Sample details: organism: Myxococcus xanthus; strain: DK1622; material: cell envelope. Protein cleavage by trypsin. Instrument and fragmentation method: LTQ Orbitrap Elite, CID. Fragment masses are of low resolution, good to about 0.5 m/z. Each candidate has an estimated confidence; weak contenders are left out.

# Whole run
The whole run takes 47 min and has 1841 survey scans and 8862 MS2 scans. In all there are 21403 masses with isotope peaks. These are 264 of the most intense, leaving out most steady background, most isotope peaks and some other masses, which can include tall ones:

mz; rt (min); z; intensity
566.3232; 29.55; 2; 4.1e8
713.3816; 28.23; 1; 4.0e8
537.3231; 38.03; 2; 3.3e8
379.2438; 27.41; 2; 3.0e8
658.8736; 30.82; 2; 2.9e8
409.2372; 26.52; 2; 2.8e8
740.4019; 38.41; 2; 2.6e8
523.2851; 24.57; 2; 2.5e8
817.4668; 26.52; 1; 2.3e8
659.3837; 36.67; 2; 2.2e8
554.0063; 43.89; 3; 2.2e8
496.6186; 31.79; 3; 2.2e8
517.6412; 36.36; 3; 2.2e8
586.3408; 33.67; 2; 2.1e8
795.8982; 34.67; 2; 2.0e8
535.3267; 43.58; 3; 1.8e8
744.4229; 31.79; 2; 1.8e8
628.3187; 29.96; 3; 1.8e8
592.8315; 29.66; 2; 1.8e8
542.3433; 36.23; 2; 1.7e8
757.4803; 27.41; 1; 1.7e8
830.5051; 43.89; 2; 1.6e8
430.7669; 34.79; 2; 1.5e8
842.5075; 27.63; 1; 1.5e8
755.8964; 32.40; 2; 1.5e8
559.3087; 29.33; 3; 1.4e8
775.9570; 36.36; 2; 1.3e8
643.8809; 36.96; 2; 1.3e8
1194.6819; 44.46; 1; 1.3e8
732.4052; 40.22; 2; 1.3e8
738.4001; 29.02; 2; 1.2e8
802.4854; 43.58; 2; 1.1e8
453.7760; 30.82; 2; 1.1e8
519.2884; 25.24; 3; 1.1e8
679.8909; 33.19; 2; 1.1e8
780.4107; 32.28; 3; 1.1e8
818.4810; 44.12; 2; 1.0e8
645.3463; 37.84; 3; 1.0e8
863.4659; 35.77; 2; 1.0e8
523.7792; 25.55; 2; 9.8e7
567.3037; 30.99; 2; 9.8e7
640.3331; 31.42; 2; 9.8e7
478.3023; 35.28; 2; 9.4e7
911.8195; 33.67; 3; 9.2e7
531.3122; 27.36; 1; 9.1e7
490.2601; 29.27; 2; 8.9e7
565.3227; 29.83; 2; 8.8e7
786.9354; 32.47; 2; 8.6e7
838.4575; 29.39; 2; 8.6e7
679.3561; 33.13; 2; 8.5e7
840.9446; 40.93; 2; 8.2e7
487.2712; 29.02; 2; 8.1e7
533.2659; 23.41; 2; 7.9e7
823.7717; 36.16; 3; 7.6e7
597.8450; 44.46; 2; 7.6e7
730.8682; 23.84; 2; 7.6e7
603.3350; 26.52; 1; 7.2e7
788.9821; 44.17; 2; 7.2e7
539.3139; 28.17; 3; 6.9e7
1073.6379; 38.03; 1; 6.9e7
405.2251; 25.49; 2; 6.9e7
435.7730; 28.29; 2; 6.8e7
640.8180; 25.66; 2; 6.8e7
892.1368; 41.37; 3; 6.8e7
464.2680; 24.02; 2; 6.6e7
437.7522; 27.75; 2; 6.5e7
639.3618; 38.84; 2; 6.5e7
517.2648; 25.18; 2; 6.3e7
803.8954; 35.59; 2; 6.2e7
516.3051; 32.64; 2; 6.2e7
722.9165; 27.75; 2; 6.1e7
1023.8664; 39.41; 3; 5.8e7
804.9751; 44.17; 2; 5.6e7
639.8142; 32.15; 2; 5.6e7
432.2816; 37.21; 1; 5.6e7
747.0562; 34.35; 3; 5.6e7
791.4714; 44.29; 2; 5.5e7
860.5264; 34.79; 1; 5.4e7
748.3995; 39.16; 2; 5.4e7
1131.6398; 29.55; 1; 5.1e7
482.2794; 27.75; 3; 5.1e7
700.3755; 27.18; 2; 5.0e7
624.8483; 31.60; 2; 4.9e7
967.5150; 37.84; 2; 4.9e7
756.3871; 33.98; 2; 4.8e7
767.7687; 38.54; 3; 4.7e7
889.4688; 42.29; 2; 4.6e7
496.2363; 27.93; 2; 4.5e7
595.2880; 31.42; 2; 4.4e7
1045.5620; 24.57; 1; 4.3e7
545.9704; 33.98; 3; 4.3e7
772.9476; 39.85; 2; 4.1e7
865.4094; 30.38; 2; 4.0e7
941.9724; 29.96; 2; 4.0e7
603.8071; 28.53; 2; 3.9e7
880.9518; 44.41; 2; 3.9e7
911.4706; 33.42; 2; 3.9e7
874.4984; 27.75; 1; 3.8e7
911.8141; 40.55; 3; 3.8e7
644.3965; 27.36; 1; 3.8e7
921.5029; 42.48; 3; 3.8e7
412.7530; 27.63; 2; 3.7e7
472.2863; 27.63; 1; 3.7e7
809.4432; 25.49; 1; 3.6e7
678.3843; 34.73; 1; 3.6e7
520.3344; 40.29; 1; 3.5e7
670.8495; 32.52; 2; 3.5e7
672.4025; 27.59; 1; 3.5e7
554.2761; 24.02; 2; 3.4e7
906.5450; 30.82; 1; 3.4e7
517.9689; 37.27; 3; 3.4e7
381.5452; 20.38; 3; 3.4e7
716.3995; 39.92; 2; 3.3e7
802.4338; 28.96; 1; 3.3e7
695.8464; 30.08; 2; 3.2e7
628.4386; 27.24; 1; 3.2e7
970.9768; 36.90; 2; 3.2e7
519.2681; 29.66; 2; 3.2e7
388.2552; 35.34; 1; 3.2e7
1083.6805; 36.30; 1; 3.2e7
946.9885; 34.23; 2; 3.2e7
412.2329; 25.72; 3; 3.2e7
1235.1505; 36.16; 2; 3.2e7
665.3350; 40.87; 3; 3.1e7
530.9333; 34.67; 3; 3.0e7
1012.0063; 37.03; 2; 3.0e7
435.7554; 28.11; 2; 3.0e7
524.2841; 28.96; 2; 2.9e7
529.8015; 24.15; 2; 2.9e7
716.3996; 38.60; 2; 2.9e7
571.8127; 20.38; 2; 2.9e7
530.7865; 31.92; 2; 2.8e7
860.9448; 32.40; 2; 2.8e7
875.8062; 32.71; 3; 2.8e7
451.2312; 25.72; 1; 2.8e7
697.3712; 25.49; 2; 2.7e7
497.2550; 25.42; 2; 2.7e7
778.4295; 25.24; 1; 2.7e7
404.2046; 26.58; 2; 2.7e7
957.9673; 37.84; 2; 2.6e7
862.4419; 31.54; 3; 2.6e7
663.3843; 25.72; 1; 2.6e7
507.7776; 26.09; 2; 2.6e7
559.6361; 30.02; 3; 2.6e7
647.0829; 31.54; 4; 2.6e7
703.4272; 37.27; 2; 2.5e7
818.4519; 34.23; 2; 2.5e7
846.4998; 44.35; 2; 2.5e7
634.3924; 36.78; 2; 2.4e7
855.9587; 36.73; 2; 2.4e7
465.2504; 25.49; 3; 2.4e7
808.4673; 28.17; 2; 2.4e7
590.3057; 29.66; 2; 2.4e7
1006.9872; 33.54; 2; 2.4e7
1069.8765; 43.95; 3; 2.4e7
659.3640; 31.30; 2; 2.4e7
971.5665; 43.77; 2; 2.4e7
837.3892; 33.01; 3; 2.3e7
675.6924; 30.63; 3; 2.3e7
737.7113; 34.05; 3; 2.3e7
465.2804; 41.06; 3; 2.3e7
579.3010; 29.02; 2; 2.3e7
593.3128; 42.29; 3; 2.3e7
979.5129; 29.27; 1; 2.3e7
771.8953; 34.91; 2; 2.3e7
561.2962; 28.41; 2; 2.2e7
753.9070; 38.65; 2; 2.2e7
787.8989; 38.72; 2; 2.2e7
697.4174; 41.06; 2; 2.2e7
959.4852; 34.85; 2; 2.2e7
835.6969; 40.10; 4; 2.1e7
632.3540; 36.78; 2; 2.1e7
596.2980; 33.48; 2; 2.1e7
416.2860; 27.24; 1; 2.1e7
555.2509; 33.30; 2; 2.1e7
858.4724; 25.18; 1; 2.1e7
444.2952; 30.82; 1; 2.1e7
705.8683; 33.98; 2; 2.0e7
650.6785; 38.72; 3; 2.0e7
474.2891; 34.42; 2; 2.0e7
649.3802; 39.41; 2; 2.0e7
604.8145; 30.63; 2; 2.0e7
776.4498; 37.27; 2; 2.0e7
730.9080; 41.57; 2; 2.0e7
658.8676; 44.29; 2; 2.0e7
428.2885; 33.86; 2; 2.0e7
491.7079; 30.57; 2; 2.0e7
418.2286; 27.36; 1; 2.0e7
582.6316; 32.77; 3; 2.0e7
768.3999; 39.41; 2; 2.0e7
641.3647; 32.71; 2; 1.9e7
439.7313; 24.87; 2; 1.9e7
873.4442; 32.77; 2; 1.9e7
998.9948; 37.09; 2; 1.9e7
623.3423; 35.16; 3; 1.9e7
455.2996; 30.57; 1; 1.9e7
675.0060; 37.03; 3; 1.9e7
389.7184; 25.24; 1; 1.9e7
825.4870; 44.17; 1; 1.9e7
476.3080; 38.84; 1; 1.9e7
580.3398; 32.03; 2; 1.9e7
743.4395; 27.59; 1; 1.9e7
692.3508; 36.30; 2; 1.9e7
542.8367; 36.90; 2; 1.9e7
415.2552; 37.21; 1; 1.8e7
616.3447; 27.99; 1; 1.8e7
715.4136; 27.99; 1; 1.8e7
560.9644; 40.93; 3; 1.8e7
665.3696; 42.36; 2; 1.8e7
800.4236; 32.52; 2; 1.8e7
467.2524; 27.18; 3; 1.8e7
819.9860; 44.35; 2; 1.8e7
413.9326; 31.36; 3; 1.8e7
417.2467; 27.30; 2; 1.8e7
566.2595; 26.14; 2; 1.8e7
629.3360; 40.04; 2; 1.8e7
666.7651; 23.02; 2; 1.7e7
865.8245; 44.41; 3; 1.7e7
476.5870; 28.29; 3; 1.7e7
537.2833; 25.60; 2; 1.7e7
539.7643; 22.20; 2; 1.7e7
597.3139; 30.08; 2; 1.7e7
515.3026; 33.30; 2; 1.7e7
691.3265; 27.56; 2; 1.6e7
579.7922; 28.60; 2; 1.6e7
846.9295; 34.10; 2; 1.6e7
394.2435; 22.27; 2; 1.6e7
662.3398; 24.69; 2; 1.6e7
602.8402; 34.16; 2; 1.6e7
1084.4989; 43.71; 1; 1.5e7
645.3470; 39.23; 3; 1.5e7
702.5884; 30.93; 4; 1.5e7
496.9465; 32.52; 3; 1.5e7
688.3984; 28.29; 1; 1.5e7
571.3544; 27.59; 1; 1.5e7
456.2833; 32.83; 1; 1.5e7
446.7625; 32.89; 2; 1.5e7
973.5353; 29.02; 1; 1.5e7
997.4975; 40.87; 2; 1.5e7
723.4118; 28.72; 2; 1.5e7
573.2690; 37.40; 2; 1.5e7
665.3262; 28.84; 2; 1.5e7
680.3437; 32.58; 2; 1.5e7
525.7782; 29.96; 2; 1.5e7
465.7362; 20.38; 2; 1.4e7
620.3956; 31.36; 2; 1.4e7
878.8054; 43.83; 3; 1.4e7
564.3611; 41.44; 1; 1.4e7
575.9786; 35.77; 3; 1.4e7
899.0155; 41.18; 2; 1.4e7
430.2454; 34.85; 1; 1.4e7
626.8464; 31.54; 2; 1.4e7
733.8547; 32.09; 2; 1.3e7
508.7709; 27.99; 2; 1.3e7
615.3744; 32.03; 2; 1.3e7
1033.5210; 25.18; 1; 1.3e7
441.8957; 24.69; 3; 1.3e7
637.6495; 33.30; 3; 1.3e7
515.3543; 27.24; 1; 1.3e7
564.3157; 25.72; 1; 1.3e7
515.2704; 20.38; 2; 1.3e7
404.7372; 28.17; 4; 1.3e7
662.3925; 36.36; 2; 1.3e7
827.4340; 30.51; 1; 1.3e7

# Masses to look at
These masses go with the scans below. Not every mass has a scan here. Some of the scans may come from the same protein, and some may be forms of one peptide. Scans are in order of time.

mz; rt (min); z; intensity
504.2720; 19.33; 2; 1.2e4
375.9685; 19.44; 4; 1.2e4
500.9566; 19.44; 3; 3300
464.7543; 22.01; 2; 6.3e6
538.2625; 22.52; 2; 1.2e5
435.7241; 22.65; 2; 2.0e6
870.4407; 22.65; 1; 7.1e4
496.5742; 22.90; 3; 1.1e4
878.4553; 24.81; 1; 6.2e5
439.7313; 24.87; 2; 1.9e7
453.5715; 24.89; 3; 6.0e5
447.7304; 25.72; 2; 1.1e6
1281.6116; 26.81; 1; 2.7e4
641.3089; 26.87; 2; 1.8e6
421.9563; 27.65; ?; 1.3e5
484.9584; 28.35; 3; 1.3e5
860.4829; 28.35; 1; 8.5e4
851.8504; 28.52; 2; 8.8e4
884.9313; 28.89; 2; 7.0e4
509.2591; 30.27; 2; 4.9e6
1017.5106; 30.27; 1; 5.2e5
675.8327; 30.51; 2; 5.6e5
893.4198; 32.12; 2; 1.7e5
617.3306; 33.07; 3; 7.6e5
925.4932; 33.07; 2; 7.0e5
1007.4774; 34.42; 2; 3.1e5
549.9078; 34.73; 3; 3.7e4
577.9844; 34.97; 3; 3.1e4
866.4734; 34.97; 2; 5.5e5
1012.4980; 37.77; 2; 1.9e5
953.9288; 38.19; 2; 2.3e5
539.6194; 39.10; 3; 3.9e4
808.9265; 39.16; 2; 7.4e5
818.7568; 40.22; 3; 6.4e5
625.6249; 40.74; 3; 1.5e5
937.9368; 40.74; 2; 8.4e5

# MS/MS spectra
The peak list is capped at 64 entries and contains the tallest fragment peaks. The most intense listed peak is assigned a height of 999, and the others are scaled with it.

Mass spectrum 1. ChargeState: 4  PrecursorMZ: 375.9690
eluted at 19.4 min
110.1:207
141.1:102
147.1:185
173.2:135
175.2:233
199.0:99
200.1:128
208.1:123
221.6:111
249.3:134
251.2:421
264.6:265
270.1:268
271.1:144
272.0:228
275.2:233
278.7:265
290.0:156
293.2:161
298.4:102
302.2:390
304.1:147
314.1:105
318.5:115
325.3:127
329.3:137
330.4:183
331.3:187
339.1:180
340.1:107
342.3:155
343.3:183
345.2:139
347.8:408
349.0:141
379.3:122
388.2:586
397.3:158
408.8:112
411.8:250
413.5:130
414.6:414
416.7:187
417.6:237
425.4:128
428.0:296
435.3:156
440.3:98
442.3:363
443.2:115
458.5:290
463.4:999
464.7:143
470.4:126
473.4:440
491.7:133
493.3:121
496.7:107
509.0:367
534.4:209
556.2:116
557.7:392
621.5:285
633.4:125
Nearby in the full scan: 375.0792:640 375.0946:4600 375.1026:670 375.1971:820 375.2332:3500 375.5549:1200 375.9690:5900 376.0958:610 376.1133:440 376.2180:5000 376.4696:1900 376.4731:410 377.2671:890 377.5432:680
Ions assigned:
- 110.1: imm. H
- 147.1: y1
- 251.2: b2
- 388.2: b3
- 397.3: y3
- 414.6: b11+++
- 463.4: y12+++
- 473.4: y8++
- 509.0: y9++
- 534.4: y4
- 556.2: b5
- 557.7: y10++
- 621.5: b11++
- 633.4: y5
Top candidate: LHHPAIAQVHHLK
Conf.: very strong, 99%
Could also be: none found
From: Serine/threonine protein kinase (MXAN_4479, Q1D3X5, Myxococcus xanthus)

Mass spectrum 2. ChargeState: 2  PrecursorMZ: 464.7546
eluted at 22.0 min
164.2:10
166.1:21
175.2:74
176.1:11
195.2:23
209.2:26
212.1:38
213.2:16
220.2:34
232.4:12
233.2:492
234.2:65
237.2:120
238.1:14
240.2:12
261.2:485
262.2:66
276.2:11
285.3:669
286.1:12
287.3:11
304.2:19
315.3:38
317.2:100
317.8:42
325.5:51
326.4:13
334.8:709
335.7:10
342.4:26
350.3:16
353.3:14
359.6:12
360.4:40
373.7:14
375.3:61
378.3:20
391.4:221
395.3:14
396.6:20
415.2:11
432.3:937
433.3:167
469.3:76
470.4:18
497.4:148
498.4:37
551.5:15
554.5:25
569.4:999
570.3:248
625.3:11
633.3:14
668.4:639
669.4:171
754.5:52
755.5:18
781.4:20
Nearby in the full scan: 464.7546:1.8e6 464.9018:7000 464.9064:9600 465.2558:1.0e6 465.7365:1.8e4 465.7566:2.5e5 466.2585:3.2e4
Ions assigned:
- 175.2: y1
- 233.2: a2
- 261.2: b2
- 285.3: y5++
- 334.8: y6++
- 342.4: b3-H2O
- 360.4: b3
- 375.3: y3
- 391.4: y7++
- 432.3: y4
- 433.3: y4 13C
- 469.3: a4
- 497.4: b4
- 498.4: b4 13C
- 554.5: b5
- 569.4: y5
- 570.3: y5 13C
- 668.4: y6
- 669.4: y6 13C
- 754.5: b7
- 755.5: b7 13C
Top candidate: FLVHGAER
Conf.: very strong, 99%
Could also be: none found
From: Lipoprotein (MXAN_6574, Q1CY27, Myxococcus xanthus)

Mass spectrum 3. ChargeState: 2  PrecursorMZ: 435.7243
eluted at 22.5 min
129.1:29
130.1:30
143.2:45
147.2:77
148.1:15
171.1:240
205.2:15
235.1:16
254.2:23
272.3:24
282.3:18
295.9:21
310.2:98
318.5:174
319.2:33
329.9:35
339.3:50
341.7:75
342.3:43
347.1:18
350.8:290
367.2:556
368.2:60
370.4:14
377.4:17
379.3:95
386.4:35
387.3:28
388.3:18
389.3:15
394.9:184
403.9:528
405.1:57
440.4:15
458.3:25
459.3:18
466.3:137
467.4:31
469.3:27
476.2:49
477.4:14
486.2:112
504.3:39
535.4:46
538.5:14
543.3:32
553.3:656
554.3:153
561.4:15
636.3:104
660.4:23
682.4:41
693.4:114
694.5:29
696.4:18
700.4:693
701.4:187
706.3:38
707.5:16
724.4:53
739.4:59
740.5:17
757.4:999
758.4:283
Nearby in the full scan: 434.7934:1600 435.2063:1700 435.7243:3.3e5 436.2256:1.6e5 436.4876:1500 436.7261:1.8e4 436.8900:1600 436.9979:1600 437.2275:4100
Ions assigned:
- 129.1: y1-H2O
- 130.1: y1-NH3
- 143.2: a2
- 147.2: y1
- 171.1: b2
- 310.2: y2
- 350.8: y6++
- 367.2: y3
- 368.2: y3 13C
- 379.3: y7++
- 466.3: y4
- 467.4: y4 13C
- 476.2: a5
- 486.2: b5-H2O
- 504.3: b5
- 535.4: y5-H2O
- 543.3: b6-H2O
- 553.3: y5
- 554.3: y5 13C
- 682.4: y6-H2O
- 700.4: y6
- 701.4: y6 13C
- 706.3: b7-H2O
- 707.5: b7-H2O 13C
- 724.4: b7
- 739.4: y7-H2O
- 740.5: y7-H2O 13C
- 757.4: y7
- 758.4: y7 13C
Top candidate: LGM(ox)SVGYK
Conf.: very strong, 99%
Could also be: none found
From: Outer membrane protein beta-barrel domain-containing protein (MXAN_5686, Q1D0J9, Myxococcus xanthus)

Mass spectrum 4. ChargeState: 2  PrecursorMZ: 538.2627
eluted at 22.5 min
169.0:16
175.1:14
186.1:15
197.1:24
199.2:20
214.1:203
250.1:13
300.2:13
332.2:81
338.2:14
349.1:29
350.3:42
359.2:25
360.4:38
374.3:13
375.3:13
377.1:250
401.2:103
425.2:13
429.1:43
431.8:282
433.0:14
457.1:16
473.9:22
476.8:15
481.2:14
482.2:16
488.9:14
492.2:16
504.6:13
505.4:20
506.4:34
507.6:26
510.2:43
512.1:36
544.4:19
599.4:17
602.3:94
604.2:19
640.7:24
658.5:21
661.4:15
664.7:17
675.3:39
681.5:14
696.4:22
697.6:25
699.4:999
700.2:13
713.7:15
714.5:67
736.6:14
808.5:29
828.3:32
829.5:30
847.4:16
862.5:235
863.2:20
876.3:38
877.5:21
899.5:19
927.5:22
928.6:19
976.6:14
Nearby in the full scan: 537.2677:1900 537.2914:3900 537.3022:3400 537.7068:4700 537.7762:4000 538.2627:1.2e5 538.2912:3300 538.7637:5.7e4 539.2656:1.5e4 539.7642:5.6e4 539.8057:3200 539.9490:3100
Ions assigned:
- 197.1: b2-NH3
- 214.1: b2
- 349.1: a3
- 350.3: y6++
- 359.2: b3-H2O
- 377.1: b3
- 401.2: y3
- 431.8: y7++
- 602.3: y5
- 675.3: b6
- 699.4: y6
- 700.2: y6 13C
- 862.5: y7
Top candidate: VNYPSNPER
Conf.: very strong, 99%
Could also be: none found
From: Putative Flp pilus-assembly TadG-like N-terminal domain-containing protein (MXAN_4659, Q1D3E8, Myxococcus xanthus)

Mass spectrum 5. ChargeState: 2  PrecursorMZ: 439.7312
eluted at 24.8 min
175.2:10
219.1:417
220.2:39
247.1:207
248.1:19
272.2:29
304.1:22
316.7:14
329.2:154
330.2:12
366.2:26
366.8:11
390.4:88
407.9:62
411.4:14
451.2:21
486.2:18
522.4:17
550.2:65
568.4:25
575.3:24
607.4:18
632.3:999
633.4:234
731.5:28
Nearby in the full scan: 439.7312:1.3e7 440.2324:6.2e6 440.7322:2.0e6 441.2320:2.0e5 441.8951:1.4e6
Ions assigned:
- 175.2: y1
- 219.1: a2
- 247.1: b2
- 272.2: y2
- 304.1: b3
- 329.2: y3
- 366.2: y7++
- 451.2: b4
- 550.2: b5
- 575.3: y5
- 607.4: b6
- 632.3: y6
- 633.4: y6 13C
- 731.5: y7
Top candidate: FVGM(ox)VGPR
Conf.: very strong, 99%
Could also be: none found
From: Outer membrane protein beta-barrel domain-containing protein (MXAN_5686, Q1D0J9, Myxococcus xanthus)

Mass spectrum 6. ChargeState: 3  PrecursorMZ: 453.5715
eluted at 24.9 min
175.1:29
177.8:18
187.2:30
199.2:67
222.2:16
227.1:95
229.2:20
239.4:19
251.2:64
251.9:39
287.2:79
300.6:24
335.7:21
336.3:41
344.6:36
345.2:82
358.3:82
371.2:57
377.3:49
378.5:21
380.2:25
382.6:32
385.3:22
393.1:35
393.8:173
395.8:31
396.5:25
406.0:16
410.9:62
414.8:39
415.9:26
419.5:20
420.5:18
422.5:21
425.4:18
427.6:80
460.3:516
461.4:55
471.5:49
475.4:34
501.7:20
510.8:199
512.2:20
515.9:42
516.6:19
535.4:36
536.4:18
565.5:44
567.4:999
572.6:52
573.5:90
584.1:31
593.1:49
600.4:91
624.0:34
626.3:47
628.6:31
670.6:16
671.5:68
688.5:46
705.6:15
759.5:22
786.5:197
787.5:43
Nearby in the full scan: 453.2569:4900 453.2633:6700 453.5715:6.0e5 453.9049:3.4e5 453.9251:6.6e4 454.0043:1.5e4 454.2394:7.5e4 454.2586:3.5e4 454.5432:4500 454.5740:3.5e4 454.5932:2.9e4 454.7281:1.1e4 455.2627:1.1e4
Ions assigned:
- 175.1: y1
- 393.8: b7++
- 475.4: b4
- 573.5: y5
- 671.5: b6
- 688.5: y6
- 786.5: b7
Top candidate: IEMTPVDGLDLR
Conf.: strong, 95%
Could also be: none found
From: 5`-nucleotidase family protein (MXAN_5325, Q1D1J8, Myxococcus xanthus)

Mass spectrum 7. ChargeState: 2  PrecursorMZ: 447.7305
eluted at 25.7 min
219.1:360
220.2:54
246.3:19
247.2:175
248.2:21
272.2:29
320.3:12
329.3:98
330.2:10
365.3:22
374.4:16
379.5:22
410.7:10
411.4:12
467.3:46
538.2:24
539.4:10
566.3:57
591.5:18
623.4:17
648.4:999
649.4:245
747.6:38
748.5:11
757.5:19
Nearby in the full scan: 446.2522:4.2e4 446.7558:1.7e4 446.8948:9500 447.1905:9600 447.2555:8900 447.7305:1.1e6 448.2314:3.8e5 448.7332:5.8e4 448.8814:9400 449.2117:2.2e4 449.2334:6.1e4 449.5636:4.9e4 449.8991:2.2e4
Relative to scan 5, this peptide measures about 16.00 Da heavier. Recurring here: that scan's b2, y2 and y3. Shifted by that mass: that scan's b4 to 467.3, b5 to 566.3, y6 to 648.4, y7 to 747.6.
Ions assigned:
- 219.1: a2
- 247.2: b2
- 272.2: y2
- 329.3: y3
- 467.3: b4
- 538.2: a5
- 566.3: b5
- 648.4: y6
- 649.4: y6 13C
- 747.6: y7
- 748.5: y7 13C
Top candidate: FVGM(diox)VGPR
Conf.: strong, 90%
Could also be: none found
From: Outer membrane protein beta-barrel domain-containing protein (MXAN_5686, Q1D0J9, Myxococcus xanthus)

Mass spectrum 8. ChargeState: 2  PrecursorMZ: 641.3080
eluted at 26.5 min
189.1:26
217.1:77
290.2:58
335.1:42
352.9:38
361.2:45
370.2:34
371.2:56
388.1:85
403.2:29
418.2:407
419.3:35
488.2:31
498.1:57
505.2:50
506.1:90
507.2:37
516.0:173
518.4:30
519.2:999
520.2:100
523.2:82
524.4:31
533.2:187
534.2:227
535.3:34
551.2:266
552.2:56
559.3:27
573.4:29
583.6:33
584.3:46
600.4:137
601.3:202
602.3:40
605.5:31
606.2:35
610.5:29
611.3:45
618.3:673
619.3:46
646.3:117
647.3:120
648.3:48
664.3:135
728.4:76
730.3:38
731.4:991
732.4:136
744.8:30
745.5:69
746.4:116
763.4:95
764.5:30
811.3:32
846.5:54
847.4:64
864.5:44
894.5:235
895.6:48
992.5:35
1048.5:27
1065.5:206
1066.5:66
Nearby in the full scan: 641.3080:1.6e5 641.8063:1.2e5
Ions assigned:
- 189.1: a2
- 217.1: b2
- 290.2: y2
- 361.2: y3
- 370.2: b4-H2O
- 371.2: b4-NH3
- 388.1: b4
- 418.2: y4
- 419.3: y4 13C
- 519.2: y5
- 520.2: y5 13C
- 523.2: a5
- 533.2: b5-H2O
- 534.2: b5-NH3
- 535.3: b5-NH3 13C
- 551.2: b5
- 552.2: b5 13C
- 601.3: y6-NH3
- 602.3: y6-NH3 13C
- 618.3: y6
- 619.3: y6 13C
- 646.3: b6-H2O
- 647.3: b6-NH3
- 648.3: b6-NH3 13C
- 664.3: b6
- 731.4: y7
- 732.4: y7 13C
- 746.4: b7-NH3
- 763.4: b7
- 764.5: b7 13C
- 847.4: b8-NH3
- 864.5: b8
- 894.5: y8
- 895.6: y8 13C
- 992.5: b10
- 1048.5: y10-NH3
- 1065.5: y10
- 1066.5: y10 13C
Top candidate: SEGNYIVTGAN(deam)R
Conf.: very strong, 99%
Could also be: none found
From: Uncharacterized protein (MXAN_4860, Q1D2V4, Myxococcus xanthus)

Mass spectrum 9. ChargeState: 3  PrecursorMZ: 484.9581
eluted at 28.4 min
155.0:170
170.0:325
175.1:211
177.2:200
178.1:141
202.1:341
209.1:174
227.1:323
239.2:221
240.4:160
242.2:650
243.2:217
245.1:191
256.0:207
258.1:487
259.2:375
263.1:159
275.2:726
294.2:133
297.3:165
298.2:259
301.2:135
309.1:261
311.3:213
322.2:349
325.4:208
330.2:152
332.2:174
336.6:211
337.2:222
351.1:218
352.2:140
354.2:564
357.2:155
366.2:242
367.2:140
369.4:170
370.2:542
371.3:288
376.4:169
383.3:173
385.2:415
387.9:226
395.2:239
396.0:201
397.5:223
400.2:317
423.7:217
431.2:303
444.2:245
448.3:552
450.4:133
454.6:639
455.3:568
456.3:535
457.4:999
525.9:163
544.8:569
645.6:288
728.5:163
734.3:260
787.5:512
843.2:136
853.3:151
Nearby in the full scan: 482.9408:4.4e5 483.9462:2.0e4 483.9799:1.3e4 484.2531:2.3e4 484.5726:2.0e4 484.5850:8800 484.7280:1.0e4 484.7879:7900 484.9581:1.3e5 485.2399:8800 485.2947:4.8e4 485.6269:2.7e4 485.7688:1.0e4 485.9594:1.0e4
Ions assigned: -
Top candidate: no reliable match

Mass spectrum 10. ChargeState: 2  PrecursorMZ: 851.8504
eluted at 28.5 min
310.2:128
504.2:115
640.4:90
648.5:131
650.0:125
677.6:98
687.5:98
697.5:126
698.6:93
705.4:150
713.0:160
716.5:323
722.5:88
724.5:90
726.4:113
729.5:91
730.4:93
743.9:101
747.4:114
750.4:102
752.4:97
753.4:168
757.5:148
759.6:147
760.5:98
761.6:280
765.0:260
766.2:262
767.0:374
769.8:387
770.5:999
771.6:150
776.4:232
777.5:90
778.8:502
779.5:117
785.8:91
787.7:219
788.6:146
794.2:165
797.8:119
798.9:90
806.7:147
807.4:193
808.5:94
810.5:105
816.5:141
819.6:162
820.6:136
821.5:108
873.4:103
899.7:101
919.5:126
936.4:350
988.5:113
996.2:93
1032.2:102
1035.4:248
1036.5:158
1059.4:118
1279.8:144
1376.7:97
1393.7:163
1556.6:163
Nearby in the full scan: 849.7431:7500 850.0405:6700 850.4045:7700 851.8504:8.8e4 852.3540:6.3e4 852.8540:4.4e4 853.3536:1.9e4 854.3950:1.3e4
Ions assigned:
- 310.2: y2
- 504.2: b5-NH3
- 677.6: y11++
- 769.8: b13-H2O++ or y13-H2O++
- 776.4: y6
- 777.5: y6 13C
- 778.8: y13++ or b13++
- 936.4: y7
- 1035.4: y8
- 1036.5: y8 13C
- 1393.7: b12
- 1556.6: b13
Top candidate: FSDGNFVC(cam)HQSNYQ
Conf.: very strong, 98%
Could also be: none found
From: Uncharacterized protein (MXAN_4860, Q1D2V4, Myxococcus xanthus)

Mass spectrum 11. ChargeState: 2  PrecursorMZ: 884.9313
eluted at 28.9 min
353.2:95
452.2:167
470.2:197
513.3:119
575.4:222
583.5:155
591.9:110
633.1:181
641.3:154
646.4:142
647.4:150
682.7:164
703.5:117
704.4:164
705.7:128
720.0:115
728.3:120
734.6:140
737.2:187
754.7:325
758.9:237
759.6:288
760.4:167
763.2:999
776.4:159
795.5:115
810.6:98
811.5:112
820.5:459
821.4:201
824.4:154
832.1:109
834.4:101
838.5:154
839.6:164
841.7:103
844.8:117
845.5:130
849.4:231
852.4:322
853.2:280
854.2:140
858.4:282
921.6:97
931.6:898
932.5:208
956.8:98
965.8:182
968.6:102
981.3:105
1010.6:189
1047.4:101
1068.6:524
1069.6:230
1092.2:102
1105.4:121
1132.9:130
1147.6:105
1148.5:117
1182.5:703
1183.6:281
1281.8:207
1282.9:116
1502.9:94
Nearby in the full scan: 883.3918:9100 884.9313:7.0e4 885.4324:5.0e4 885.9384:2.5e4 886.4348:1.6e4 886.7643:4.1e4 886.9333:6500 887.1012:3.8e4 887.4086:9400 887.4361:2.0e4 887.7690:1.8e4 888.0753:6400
Ions assigned:
- 470.2: b5-H2O
- 575.4: y5
- 591.9: y11++
- 646.4: y6
- 734.6: y14++
- 759.6: y7
- 760.4: y7 13C
- 763.2: y15++
- 820.5: y16++ or b8-H2O
- 838.5: b8
- 931.6: y9
- 932.5: y9 13C
- 1010.6: b10
- 1068.6: y10
- 1069.6: y10 13C
- 1182.5: y11
- 1183.6: y11 13C
- 1281.8: y12
- 1282.9: y12 13C
Top candidate: EDGSVVNHGDLATLEGR
Conf.: very strong, 99%
Could also be: none found
From: TonB-dependent receptor (MXAN_6911, Q1CX48, Myxococcus xanthus)

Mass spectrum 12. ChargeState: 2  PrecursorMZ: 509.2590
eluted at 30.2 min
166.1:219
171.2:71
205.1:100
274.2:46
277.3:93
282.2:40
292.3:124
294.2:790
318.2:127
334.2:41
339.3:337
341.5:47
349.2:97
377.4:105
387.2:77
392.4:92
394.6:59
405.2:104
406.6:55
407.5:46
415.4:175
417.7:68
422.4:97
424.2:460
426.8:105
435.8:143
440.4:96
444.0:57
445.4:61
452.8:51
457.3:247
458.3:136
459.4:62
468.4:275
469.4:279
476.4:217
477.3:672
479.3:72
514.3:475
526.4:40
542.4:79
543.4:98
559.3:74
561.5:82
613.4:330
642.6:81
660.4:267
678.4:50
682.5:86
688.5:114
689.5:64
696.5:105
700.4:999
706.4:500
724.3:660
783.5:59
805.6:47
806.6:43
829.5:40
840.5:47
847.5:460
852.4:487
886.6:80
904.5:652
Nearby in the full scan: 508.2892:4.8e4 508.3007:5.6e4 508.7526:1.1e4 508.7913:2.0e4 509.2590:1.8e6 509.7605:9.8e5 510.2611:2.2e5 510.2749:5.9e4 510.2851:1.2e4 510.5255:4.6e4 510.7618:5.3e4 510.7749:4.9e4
Compared with scan 3, the neutral mass is about 147.07 Da heavier. The peaks in common include scan 3's b2 and b7. Shifted by that mass: that scan's y1 to 294.2 (y2 here), y2 to 457.3 (y3 here), y3 to 514.3 (y4 here), y4 to 613.4 (y5 here), y5 to 700.4 (y6 here).
Ions assigned:
- 166.1: y1
- 171.2: b2
- 277.3: y2-NH3
- 294.2: y2
- 318.2: b3
- 387.2: b4-H2O
- 405.2: b4
- 415.4: y7-H2O++
- 424.2: y7++
- 426.8: b8++
- 440.4: y3-NH3
- 452.8: y8++
- 457.3: y3
- 514.3: y4
- 543.4: b6-H2O
- 613.4: y5
- 700.4: y6
- 706.4: b7-H2O
- 724.3: b7
- 829.5: y7-H2O
- 847.5: y7
- 852.4: b8
- 904.5: y8
Top candidate: LGM(ox)SVGYKF
Conf.: very strong, 99%
Could also be: none found
From: Outer membrane protein beta-barrel domain-containing protein (MXAN_5686, Q1D0J9, Myxococcus xanthus)

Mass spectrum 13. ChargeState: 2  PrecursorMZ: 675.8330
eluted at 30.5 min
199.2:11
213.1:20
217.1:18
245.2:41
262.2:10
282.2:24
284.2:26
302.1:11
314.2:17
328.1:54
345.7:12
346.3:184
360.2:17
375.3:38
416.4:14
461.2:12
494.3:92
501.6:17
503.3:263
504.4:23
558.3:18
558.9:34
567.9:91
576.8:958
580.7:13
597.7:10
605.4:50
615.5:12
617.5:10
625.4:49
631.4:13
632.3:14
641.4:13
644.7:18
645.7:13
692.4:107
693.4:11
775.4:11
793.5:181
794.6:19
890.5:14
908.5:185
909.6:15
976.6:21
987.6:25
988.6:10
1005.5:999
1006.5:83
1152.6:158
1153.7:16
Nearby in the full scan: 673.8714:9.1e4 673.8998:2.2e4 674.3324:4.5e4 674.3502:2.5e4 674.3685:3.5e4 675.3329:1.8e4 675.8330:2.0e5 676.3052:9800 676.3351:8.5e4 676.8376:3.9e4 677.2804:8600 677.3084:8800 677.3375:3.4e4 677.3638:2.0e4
Ions assigned:
- 245.2: y2-NH3
- 262.2: y2
- 328.1: b3-H2O
- 346.3: b3
- 375.3: y3
- 494.3: y9-H2O++
- 503.3: y9++
- 504.4: y4
- 567.9: y10-H2O++
- 576.8: y10++
- 605.4: y5
- 625.4: y11++
- 692.4: y6
- 693.4: y6 13C
- 793.5: y7
- 794.6: y7 13C
- 908.5: y8
- 909.6: y8 13C
- 976.6: b9
- 987.6: y9-H2O
- 1005.5: y9
- 1006.5: y9 13C
- 1152.6: y10
- 1153.7: y10 13C
Top candidate: TPFPDTSTELSR
Conf.: very strong, 99%
Could also be: none found
From: Uncharacterized protein (MXAN_4860, Q1D2V4, Myxococcus xanthus)

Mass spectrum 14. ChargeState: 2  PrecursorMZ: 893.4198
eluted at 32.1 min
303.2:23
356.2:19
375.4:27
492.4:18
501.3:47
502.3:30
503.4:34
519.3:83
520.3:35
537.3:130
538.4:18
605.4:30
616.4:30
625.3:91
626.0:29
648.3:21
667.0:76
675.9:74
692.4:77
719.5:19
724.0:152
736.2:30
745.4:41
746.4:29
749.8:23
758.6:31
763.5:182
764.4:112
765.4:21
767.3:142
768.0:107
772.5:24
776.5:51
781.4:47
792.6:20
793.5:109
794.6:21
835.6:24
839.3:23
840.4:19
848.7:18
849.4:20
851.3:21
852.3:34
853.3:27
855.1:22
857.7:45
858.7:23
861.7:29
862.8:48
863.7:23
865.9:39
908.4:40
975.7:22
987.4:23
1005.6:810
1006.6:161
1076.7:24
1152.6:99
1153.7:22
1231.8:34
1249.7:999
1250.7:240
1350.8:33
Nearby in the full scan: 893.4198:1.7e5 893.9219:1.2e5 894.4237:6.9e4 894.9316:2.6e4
Compared with scan 13, the neutral mass is about 435.17 Da heavier. Recurring here: scan 13's y5, y6, y7, y8, y9, y9++, y10 and y11++. Moved by the same mass: that scan's b3 to 781.4 (b7 here).
Ions assigned:
- 375.4: y3
- 503.4: y9++
- 519.3: b5-H2O
- 537.3: b5
- 538.4: b5 13C
- 605.4: y5
- 625.3: y11++
- 675.9: y12++
- 692.4: y6
- 724.0: y13-H2O++
- 763.5: b7-H2O
- 767.3: y14-H2O++
- 781.4: b7
- 793.5: y7
- 794.6: y7 13C
- 908.4: y8
- 1005.6: y9
- 1006.6: y9 13C
- 1152.6: y10
- 1153.7: y10 13C
- 1231.8: y11-H2O
- 1249.7: y11
- 1250.7: y11 13C
- 1350.8: y12
Top candidate: AYSNTPFPDTSTELSR
Conf.: very strong, 99%
Could also be: none found
From: Uncharacterized protein (MXAN_4860, Q1D2V4, Myxococcus xanthus)

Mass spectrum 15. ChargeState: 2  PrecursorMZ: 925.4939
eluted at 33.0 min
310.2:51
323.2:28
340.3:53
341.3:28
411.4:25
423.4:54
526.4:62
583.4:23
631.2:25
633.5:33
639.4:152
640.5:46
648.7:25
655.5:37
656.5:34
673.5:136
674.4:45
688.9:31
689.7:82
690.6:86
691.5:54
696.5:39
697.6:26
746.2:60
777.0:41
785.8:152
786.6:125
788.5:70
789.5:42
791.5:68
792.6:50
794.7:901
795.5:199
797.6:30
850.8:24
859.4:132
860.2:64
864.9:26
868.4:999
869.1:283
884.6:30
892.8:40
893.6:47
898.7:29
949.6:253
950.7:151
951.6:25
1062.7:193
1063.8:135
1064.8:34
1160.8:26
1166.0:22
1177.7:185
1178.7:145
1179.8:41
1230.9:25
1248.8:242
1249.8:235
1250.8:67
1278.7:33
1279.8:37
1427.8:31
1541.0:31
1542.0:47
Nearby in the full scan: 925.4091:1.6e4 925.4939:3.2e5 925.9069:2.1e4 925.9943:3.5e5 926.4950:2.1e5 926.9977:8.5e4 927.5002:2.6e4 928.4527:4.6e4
Ions assigned:
- 310.2: y2
- 423.4: y3
- 633.5: y5
- 655.5: b6-H2O
- 673.5: b6
- 674.4: b6 13C
- 690.6: y6
- 785.8: y15-H2O++
- 788.5: b7
- 789.5: b7 13C
- 791.5: y7
- 794.7: y15++
- 868.4: y16++
- 884.6: b8-NH3
- 949.6: y9
- 950.7: y9 13C
- 1062.7: y10
- 1063.8: y10 13C
- 1177.7: y11
- 1178.7: y11 13C
- 1230.9: y12-H2O
- 1248.8: y12
- 1249.8: y12 13C
- 1427.8: b14
- 1541.0: b15
Top candidate: DFPNKADLGTTGPIIYK
Conf.: very strong, 99%
Could also be: none found
From: Uncharacterized protein (MXAN_4860, Q1D2V4, Myxococcus xanthus)

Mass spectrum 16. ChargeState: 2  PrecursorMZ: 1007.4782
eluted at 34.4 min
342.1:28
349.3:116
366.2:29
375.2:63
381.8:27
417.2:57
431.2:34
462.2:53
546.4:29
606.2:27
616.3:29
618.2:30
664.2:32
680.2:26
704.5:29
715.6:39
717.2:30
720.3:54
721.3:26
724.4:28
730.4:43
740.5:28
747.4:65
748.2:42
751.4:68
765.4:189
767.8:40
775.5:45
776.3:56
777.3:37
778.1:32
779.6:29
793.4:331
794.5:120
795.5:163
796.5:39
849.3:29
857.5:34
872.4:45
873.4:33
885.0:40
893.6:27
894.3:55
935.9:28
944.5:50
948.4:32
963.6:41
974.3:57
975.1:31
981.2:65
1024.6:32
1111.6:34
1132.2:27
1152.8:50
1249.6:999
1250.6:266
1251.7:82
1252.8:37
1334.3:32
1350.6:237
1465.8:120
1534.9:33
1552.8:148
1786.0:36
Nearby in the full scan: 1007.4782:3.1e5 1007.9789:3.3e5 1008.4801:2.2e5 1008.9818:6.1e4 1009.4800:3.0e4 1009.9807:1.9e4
Against scan 14, this peptide measures about 228.12 Da heavier. The peaks in common include scan 14's y3, y7, y11 and y12. Moved by the same mass: scan 14's b5 to 765.4 (b7 here).
Ions assigned:
- 375.2: y3
- 462.2: b4
- 664.2: b6
- 747.4: b7-H2O
- 765.4: b7
- 775.5: y7-H2O
- 793.4: y7
- 794.5: y7 13C
- 1249.6: y11
- 1250.6: y11 13C
- 1350.6: y12
- 1465.8: y13
- 1552.8: y14
Top candidate: INAYSN(deam)TPFPDTSTELSR
Conf.: moderate, 80%
Could also be: IN(deam)AYSNTPFPDTSTELSR - very weak, 10%
From: Uncharacterized protein (MXAN_4860, Q1D2V4, Myxococcus xanthus)

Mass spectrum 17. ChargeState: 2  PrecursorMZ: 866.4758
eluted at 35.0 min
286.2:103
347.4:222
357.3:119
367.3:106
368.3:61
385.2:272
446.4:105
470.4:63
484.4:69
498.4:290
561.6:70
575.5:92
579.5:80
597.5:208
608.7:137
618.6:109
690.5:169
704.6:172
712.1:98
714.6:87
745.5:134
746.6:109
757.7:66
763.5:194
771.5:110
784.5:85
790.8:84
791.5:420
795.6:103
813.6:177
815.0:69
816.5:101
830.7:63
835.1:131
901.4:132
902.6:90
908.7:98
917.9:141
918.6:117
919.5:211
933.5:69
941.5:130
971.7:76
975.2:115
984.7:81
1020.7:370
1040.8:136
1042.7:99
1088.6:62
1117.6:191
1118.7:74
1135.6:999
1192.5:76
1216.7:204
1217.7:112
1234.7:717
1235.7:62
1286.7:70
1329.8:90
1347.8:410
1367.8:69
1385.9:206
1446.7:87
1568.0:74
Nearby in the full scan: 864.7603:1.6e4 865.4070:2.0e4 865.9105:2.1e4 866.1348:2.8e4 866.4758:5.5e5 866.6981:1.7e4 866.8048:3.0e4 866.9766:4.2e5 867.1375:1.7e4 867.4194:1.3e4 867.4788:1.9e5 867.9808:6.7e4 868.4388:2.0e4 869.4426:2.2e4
Ions assigned:
- 286.2: b3
- 347.4: y3
- 357.3: a4
- 367.3: b4-H2O
- 385.2: b4
- 446.4: y4
- 470.4: a5
- 498.4: b5
- 575.5: y5
- 579.5: b6-H2O
- 597.5: b6
- 690.5: y6
- 771.5: y14-H2O++
- 791.5: y7
- 795.6: b8-H2O
- 813.6: b8
- 919.5: y8
- 941.5: b9
- 1020.7: y9
- 1042.7: b10
- 1117.6: y10-H2O
- 1135.6: y10
- 1216.7: y11-H2O
- 1234.7: y11
- 1235.7: y11 13C
- 1286.7: b12
- 1329.8: y12-H2O
- 1347.8: y12
- 1367.8: b13-H2O
- 1385.9: b13
- 1446.7: y13
- 1568.0: b15-H2O
Top candidate: TALVIVDTQTDEVTVK
Conf.: very strong, 99%
Could also be: none found
From: Lipoprotein (MXAN_1689, Q1DBN2, Myxococcus xanthus)

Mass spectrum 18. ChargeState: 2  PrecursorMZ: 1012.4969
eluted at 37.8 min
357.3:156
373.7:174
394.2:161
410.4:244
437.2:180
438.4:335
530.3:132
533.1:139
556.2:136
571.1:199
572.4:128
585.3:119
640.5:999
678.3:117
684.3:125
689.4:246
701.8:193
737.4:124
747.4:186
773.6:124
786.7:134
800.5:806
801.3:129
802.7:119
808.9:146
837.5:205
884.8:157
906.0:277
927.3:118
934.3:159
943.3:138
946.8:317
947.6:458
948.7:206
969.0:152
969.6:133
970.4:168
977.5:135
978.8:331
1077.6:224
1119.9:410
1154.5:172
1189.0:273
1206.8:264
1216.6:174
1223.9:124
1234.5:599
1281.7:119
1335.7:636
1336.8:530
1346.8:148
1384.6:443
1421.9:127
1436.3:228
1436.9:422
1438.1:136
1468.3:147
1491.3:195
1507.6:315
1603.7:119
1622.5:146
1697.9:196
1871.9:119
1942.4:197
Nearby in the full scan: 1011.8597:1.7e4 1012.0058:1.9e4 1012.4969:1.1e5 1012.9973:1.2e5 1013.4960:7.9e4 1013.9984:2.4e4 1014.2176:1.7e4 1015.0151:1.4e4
Ions assigned:
- 357.3: y3
- 640.5: y6
- 689.4: b7
- 773.6: b8-NH3
- 800.5: y7
- 801.3: y7 13C
- 802.7: y15-H2O++
- 947.6: y8
- 948.7: y8 13C
- 1077.6: b11
- 1119.9: y10
- 1216.6: y11-H2O
- 1234.5: y11
- 1335.7: y12
- 1336.8: y12 13C
- 1384.6: b13
- 1436.9: y13
- 1438.1: y13 13C
- 1507.6: y14
Top candidate: VGFVNATTDTAFC(cam)PAN(deam)LPK
Conf.: strong, 95%
Could also be: none found
From: Uncharacterized protein (MXAN_4860, Q1D2V4, Myxococcus xanthus)

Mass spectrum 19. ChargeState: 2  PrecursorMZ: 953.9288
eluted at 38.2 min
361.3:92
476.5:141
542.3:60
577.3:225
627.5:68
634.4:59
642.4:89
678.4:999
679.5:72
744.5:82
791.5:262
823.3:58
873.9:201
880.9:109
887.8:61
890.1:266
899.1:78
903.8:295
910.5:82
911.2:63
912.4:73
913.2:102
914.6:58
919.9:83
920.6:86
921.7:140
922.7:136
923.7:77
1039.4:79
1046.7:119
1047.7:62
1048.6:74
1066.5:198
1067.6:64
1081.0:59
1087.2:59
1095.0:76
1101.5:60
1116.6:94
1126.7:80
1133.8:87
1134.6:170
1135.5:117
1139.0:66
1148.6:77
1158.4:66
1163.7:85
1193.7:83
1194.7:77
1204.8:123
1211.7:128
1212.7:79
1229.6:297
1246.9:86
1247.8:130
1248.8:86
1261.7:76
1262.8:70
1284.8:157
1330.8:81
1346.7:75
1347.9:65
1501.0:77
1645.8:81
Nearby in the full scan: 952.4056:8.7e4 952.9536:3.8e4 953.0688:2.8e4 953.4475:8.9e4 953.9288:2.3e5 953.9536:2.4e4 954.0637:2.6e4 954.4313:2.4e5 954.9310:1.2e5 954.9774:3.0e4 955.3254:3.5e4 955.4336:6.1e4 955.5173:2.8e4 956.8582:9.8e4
Ions assigned:
- 361.3: y3
- 476.5: y4
- 577.3: y5
- 678.4: y6
- 679.5: y6 13C
- 791.5: y7
- 823.3: b7-H2O
- 890.1: y14++
- 920.6: y8-H2O
- 1048.6: y9-H2O
- 1066.5: y9
- 1067.6: y9 13C
- 1116.6: b9
- 1229.6: b10
- 1284.8: y10
- 1645.8: b14
Top candidate: GAYDDTW(diox)QFITTDVSR
Conf.: strong, 90%
Could also be: none found
From: Lipoprotein (MXAN_6574, Q1CY27, Myxococcus xanthus)

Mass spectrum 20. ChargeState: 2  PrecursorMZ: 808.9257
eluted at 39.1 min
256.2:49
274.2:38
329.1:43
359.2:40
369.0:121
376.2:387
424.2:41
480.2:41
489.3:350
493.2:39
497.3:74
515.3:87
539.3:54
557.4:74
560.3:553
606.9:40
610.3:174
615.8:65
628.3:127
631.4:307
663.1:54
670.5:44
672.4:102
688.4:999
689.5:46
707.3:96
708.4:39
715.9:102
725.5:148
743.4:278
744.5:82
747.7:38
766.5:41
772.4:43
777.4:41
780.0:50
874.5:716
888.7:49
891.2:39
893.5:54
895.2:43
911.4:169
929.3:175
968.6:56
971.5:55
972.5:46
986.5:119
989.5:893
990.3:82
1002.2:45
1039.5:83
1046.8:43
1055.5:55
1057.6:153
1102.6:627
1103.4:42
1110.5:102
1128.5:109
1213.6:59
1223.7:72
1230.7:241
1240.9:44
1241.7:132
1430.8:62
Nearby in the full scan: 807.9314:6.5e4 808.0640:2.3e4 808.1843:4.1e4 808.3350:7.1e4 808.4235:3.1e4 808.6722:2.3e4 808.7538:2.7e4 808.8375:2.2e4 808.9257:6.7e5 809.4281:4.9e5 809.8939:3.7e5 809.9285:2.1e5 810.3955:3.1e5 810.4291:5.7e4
Ions assigned:
- 256.2: b3-H2O
- 274.2: b3
- 376.2: y3
- 489.3: y4
- 497.3: b5-H2O
- 515.3: b5
- 560.3: y5
- 610.3: b6-H2O
- 615.8: y11++
- 628.3: b6
- 631.4: y6
- 670.5: y7-H2O
- 672.4: y12++
- 688.4: y7
- 689.5: y7 13C
- 715.9: y13++
- 725.5: b7-H2O
- 743.4: b7
- 744.5: b7 13C
- 874.5: y8
- 911.4: b8-H2O
- 929.3: b8
- 968.6: b9-H2O
- 971.5: y9-H2O
- 986.5: b9
- 989.5: y9
- 990.3: y9 13C
- 1039.5: b10-H2O
- 1057.6: b10
- 1102.6: y10
- 1103.4: y10 13C
- 1110.5: b11-H2O
- 1128.5: b11
- 1223.7: b12-H2O
- 1230.7: y11
- 1241.7: b12
- 1430.8: y13
Top candidate: SVSLQLDWGAAINSR
Conf.: very strong, 99%
Could also be: none found
From: Outer membrane protein beta-barrel domain-containing protein (MXAN_5686, Q1D0J9, Myxococcus xanthus)

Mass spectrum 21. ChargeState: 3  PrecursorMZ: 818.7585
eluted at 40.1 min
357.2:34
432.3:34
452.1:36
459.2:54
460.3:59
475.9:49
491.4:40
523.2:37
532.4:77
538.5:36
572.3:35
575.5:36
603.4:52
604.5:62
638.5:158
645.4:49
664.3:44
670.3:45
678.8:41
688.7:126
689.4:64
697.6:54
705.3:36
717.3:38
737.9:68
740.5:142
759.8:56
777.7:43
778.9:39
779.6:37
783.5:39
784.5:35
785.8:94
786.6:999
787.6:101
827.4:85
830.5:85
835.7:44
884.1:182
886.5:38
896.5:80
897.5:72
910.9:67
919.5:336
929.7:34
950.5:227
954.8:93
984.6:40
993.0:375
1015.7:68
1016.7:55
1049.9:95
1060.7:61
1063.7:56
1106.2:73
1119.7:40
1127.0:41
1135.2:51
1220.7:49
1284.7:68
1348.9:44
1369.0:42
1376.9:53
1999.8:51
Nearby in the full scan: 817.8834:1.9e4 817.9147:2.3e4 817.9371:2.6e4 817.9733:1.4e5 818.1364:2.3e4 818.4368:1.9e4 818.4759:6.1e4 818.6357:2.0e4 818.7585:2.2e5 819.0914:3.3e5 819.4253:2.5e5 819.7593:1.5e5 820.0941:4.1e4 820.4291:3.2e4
Ions assigned:
- 357.2: b3
- 475.9: y10++
- 532.4: y11++
- 638.5: y13++
- 670.3: b6-H2O
- 688.7: y14++ or b6
- 737.9: y21+++
- 740.5: y8
- 783.5: b7-H2O
- 827.4: y16++
- 884.1: y17++
- 886.5: b16++
- 919.5: y18++
- 950.5: y10
- 993.0: y19++
- 1049.9: y20++
- 1063.7: y11
- 1106.2: y21++
- 1376.9: y14
Top candidate: ENILM(ox)ALNYTPDIPIGGGGVTHR
Conf.: very strong, 99%
Could also be: none found
From: Outer membrane protein beta-barrel domain-containing protein (MXAN_5686, Q1D0J9, Myxococcus xanthus)

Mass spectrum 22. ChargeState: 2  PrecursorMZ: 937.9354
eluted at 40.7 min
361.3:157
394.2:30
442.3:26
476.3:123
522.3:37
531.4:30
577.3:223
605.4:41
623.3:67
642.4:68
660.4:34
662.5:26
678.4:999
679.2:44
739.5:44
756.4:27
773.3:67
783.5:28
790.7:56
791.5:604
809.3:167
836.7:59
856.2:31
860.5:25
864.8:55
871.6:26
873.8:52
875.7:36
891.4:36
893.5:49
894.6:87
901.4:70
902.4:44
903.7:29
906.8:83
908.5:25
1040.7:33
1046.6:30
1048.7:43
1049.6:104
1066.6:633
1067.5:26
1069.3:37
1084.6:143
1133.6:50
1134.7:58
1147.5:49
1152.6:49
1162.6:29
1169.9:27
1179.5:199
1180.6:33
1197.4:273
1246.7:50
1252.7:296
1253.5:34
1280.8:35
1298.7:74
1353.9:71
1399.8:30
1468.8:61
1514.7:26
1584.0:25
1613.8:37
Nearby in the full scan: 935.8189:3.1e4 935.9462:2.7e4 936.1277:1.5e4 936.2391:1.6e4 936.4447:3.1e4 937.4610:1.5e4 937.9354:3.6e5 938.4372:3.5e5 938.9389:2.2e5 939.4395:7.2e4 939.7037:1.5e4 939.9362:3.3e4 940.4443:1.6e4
Compared with scan 19, this peptide measures about 31.99 Da lighter. Recurring here: scan 19's y3, y4, y5, y6, y7 and y9. Shifted by that mass: scan 19's b9 to 1084.6, b10 to 1197.4, b14 to 1613.8, y10 to 1252.7.
Ions assigned:
- 361.3: y3
- 476.3: y4
- 522.3: b5
- 577.3: y5
- 605.4: b6-H2O
- 623.3: b6
- 660.4: y6-H2O
- 678.4: y6
- 679.2: y6 13C
- 791.5: y7
- 809.3: b7
- 1048.7: y9-H2O
- 1049.6: y9-NH3
- 1066.6: y9
- 1084.6: b9
- 1179.5: b10-H2O
- 1197.4: b10
- 1252.7: y10
- 1280.8: b11-H2O
- 1298.7: b11
- 1353.9: y11
- 1468.8: y12
- 1514.7: b13
- 1613.8: b14
Top candidate: GAYDDTWQFITTDVSR
Conf.: very strong, 99%
Could also be: none found
From: Lipoprotein (MXAN_6574, Q1CY27, Myxococcus xanthus)

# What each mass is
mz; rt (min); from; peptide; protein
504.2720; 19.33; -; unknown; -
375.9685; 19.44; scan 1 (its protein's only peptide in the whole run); LHHPAIAQVHHLK; Serine/threonine protein kinase (Q1D3X5) (rests on one peptide)
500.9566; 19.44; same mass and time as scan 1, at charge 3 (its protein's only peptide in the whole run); LHHPAIAQVHHLK; Serine/threonine protein kinase (Q1D3X5) (rests on one peptide)
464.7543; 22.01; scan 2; FLVHGAER; Lipoprotein (Q1CY27)
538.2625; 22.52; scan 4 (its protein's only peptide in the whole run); VNYPSNPER; Putative Flp pilus-assembly TadG-like N-terminal domain-containing protein (Q1D3E8) (rests on one peptide)
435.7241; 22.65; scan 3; LGM(ox)SVGYK; Outer membrane protein beta-barrel domain-containing protein (Q1D0J9)
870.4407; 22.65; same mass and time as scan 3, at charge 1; LGM(ox)SVGYK; Outer membrane protein beta-barrel domain-containing protein (Q1D0J9)
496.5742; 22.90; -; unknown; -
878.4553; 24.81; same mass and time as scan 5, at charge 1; FVGM(ox)VGPR; Outer membrane protein beta-barrel domain-containing protein (Q1D0J9)
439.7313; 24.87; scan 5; FVGM(ox)VGPR; Outer membrane protein beta-barrel domain-containing protein (Q1D0J9)
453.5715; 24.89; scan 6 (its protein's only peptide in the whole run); IEMTPVDGLDLR; 5`-nucleotidase family protein (Q1D1J8) (rests on one peptide)
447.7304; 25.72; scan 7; FVGM(diox)VGPR; Outer membrane protein beta-barrel domain-containing protein (Q1D0J9)
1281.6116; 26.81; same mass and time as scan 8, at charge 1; SEGNYIVTGAN(deam)R; Uncharacterized protein (Q1D2V4)
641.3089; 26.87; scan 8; SEGNYIVTGAN(deam)R; Uncharacterized protein (Q1D2V4)
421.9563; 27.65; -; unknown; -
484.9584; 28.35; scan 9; unknown; -
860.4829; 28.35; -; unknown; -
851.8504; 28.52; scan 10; FSDGNFVC(cam)HQSNYQ; Uncharacterized protein (Q1D2V4)
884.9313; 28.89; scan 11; EDGSVVNHGDLATLEGR; TonB-dependent receptor (Q1CX48)
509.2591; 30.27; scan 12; LGM(ox)SVGYKF; Outer membrane protein beta-barrel domain-containing protein (Q1D0J9)
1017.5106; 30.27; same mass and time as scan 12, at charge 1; LGM(ox)SVGYKF; Outer membrane protein beta-barrel domain-containing protein (Q1D0J9)
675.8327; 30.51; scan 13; TPFPDTSTELSR; Uncharacterized protein (Q1D2V4)
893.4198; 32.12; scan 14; AYSNTPFPDTSTELSR; Uncharacterized protein (Q1D2V4)
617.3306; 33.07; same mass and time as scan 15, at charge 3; DFPNKADLGTTGPIIYK; Uncharacterized protein (Q1D2V4)
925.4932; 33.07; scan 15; DFPNKADLGTTGPIIYK; Uncharacterized protein (Q1D2V4)
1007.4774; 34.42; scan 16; INAYSN(deam)TPFPDTSTELSR (site uncertain); Uncharacterized protein (Q1D2V4)
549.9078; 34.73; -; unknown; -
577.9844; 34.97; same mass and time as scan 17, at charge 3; TALVIVDTQTDEVTVK; Lipoprotein (Q1DBN2)
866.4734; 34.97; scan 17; TALVIVDTQTDEVTVK; Lipoprotein (Q1DBN2)
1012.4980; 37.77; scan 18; VGFVNATTDTAFC(cam)PAN(deam)LPK; Uncharacterized protein (Q1D2V4)
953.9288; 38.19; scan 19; GAYDDTW(diox)QFITTDVSR; Lipoprotein (Q1CY27)
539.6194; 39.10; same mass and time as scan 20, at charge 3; SVSLQLDWGAAINSR; Outer membrane protein beta-barrel domain-containing protein (Q1D0J9)
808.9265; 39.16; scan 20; SVSLQLDWGAAINSR; Outer membrane protein beta-barrel domain-containing protein (Q1D0J9)
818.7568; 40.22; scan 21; ENILM(ox)ALNYTPDIPIGGGGVTHR; Outer membrane protein beta-barrel domain-containing protein (Q1D0J9)
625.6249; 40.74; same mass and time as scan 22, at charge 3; GAYDDTWQFITTDVSR; Lipoprotein (Q1CY27)
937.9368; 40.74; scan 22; GAYDDTWQFITTDVSR; Lipoprotein (Q1CY27)

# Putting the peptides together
- Scans 2, 19 and 22: 2 peptides of Lipoprotein (MXAN_6574, Q1CY27, Myxococcus xanthus). These scans cover residues 273-280 and 439-454 of its 513 residues.
- Scans 3, 5, 7, 12, 20 and 21: 5 peptides of Outer membrane protein beta-barrel domain-containing protein (MXAN_5686, Q1D0J9, Myxococcus xanthus). These scans cover residues 50-64, 105-112 and 157-188 of its 188 residues.
- Scans 8, 10, 13, 14, 15, 16 and 18: 7 peptides of Uncharacterized protein (MXAN_4860, Q1D2V4, Myxococcus xanthus). These scans cover residues 198-233, 239-256, 274-285 and 309-322 of its 322 residues.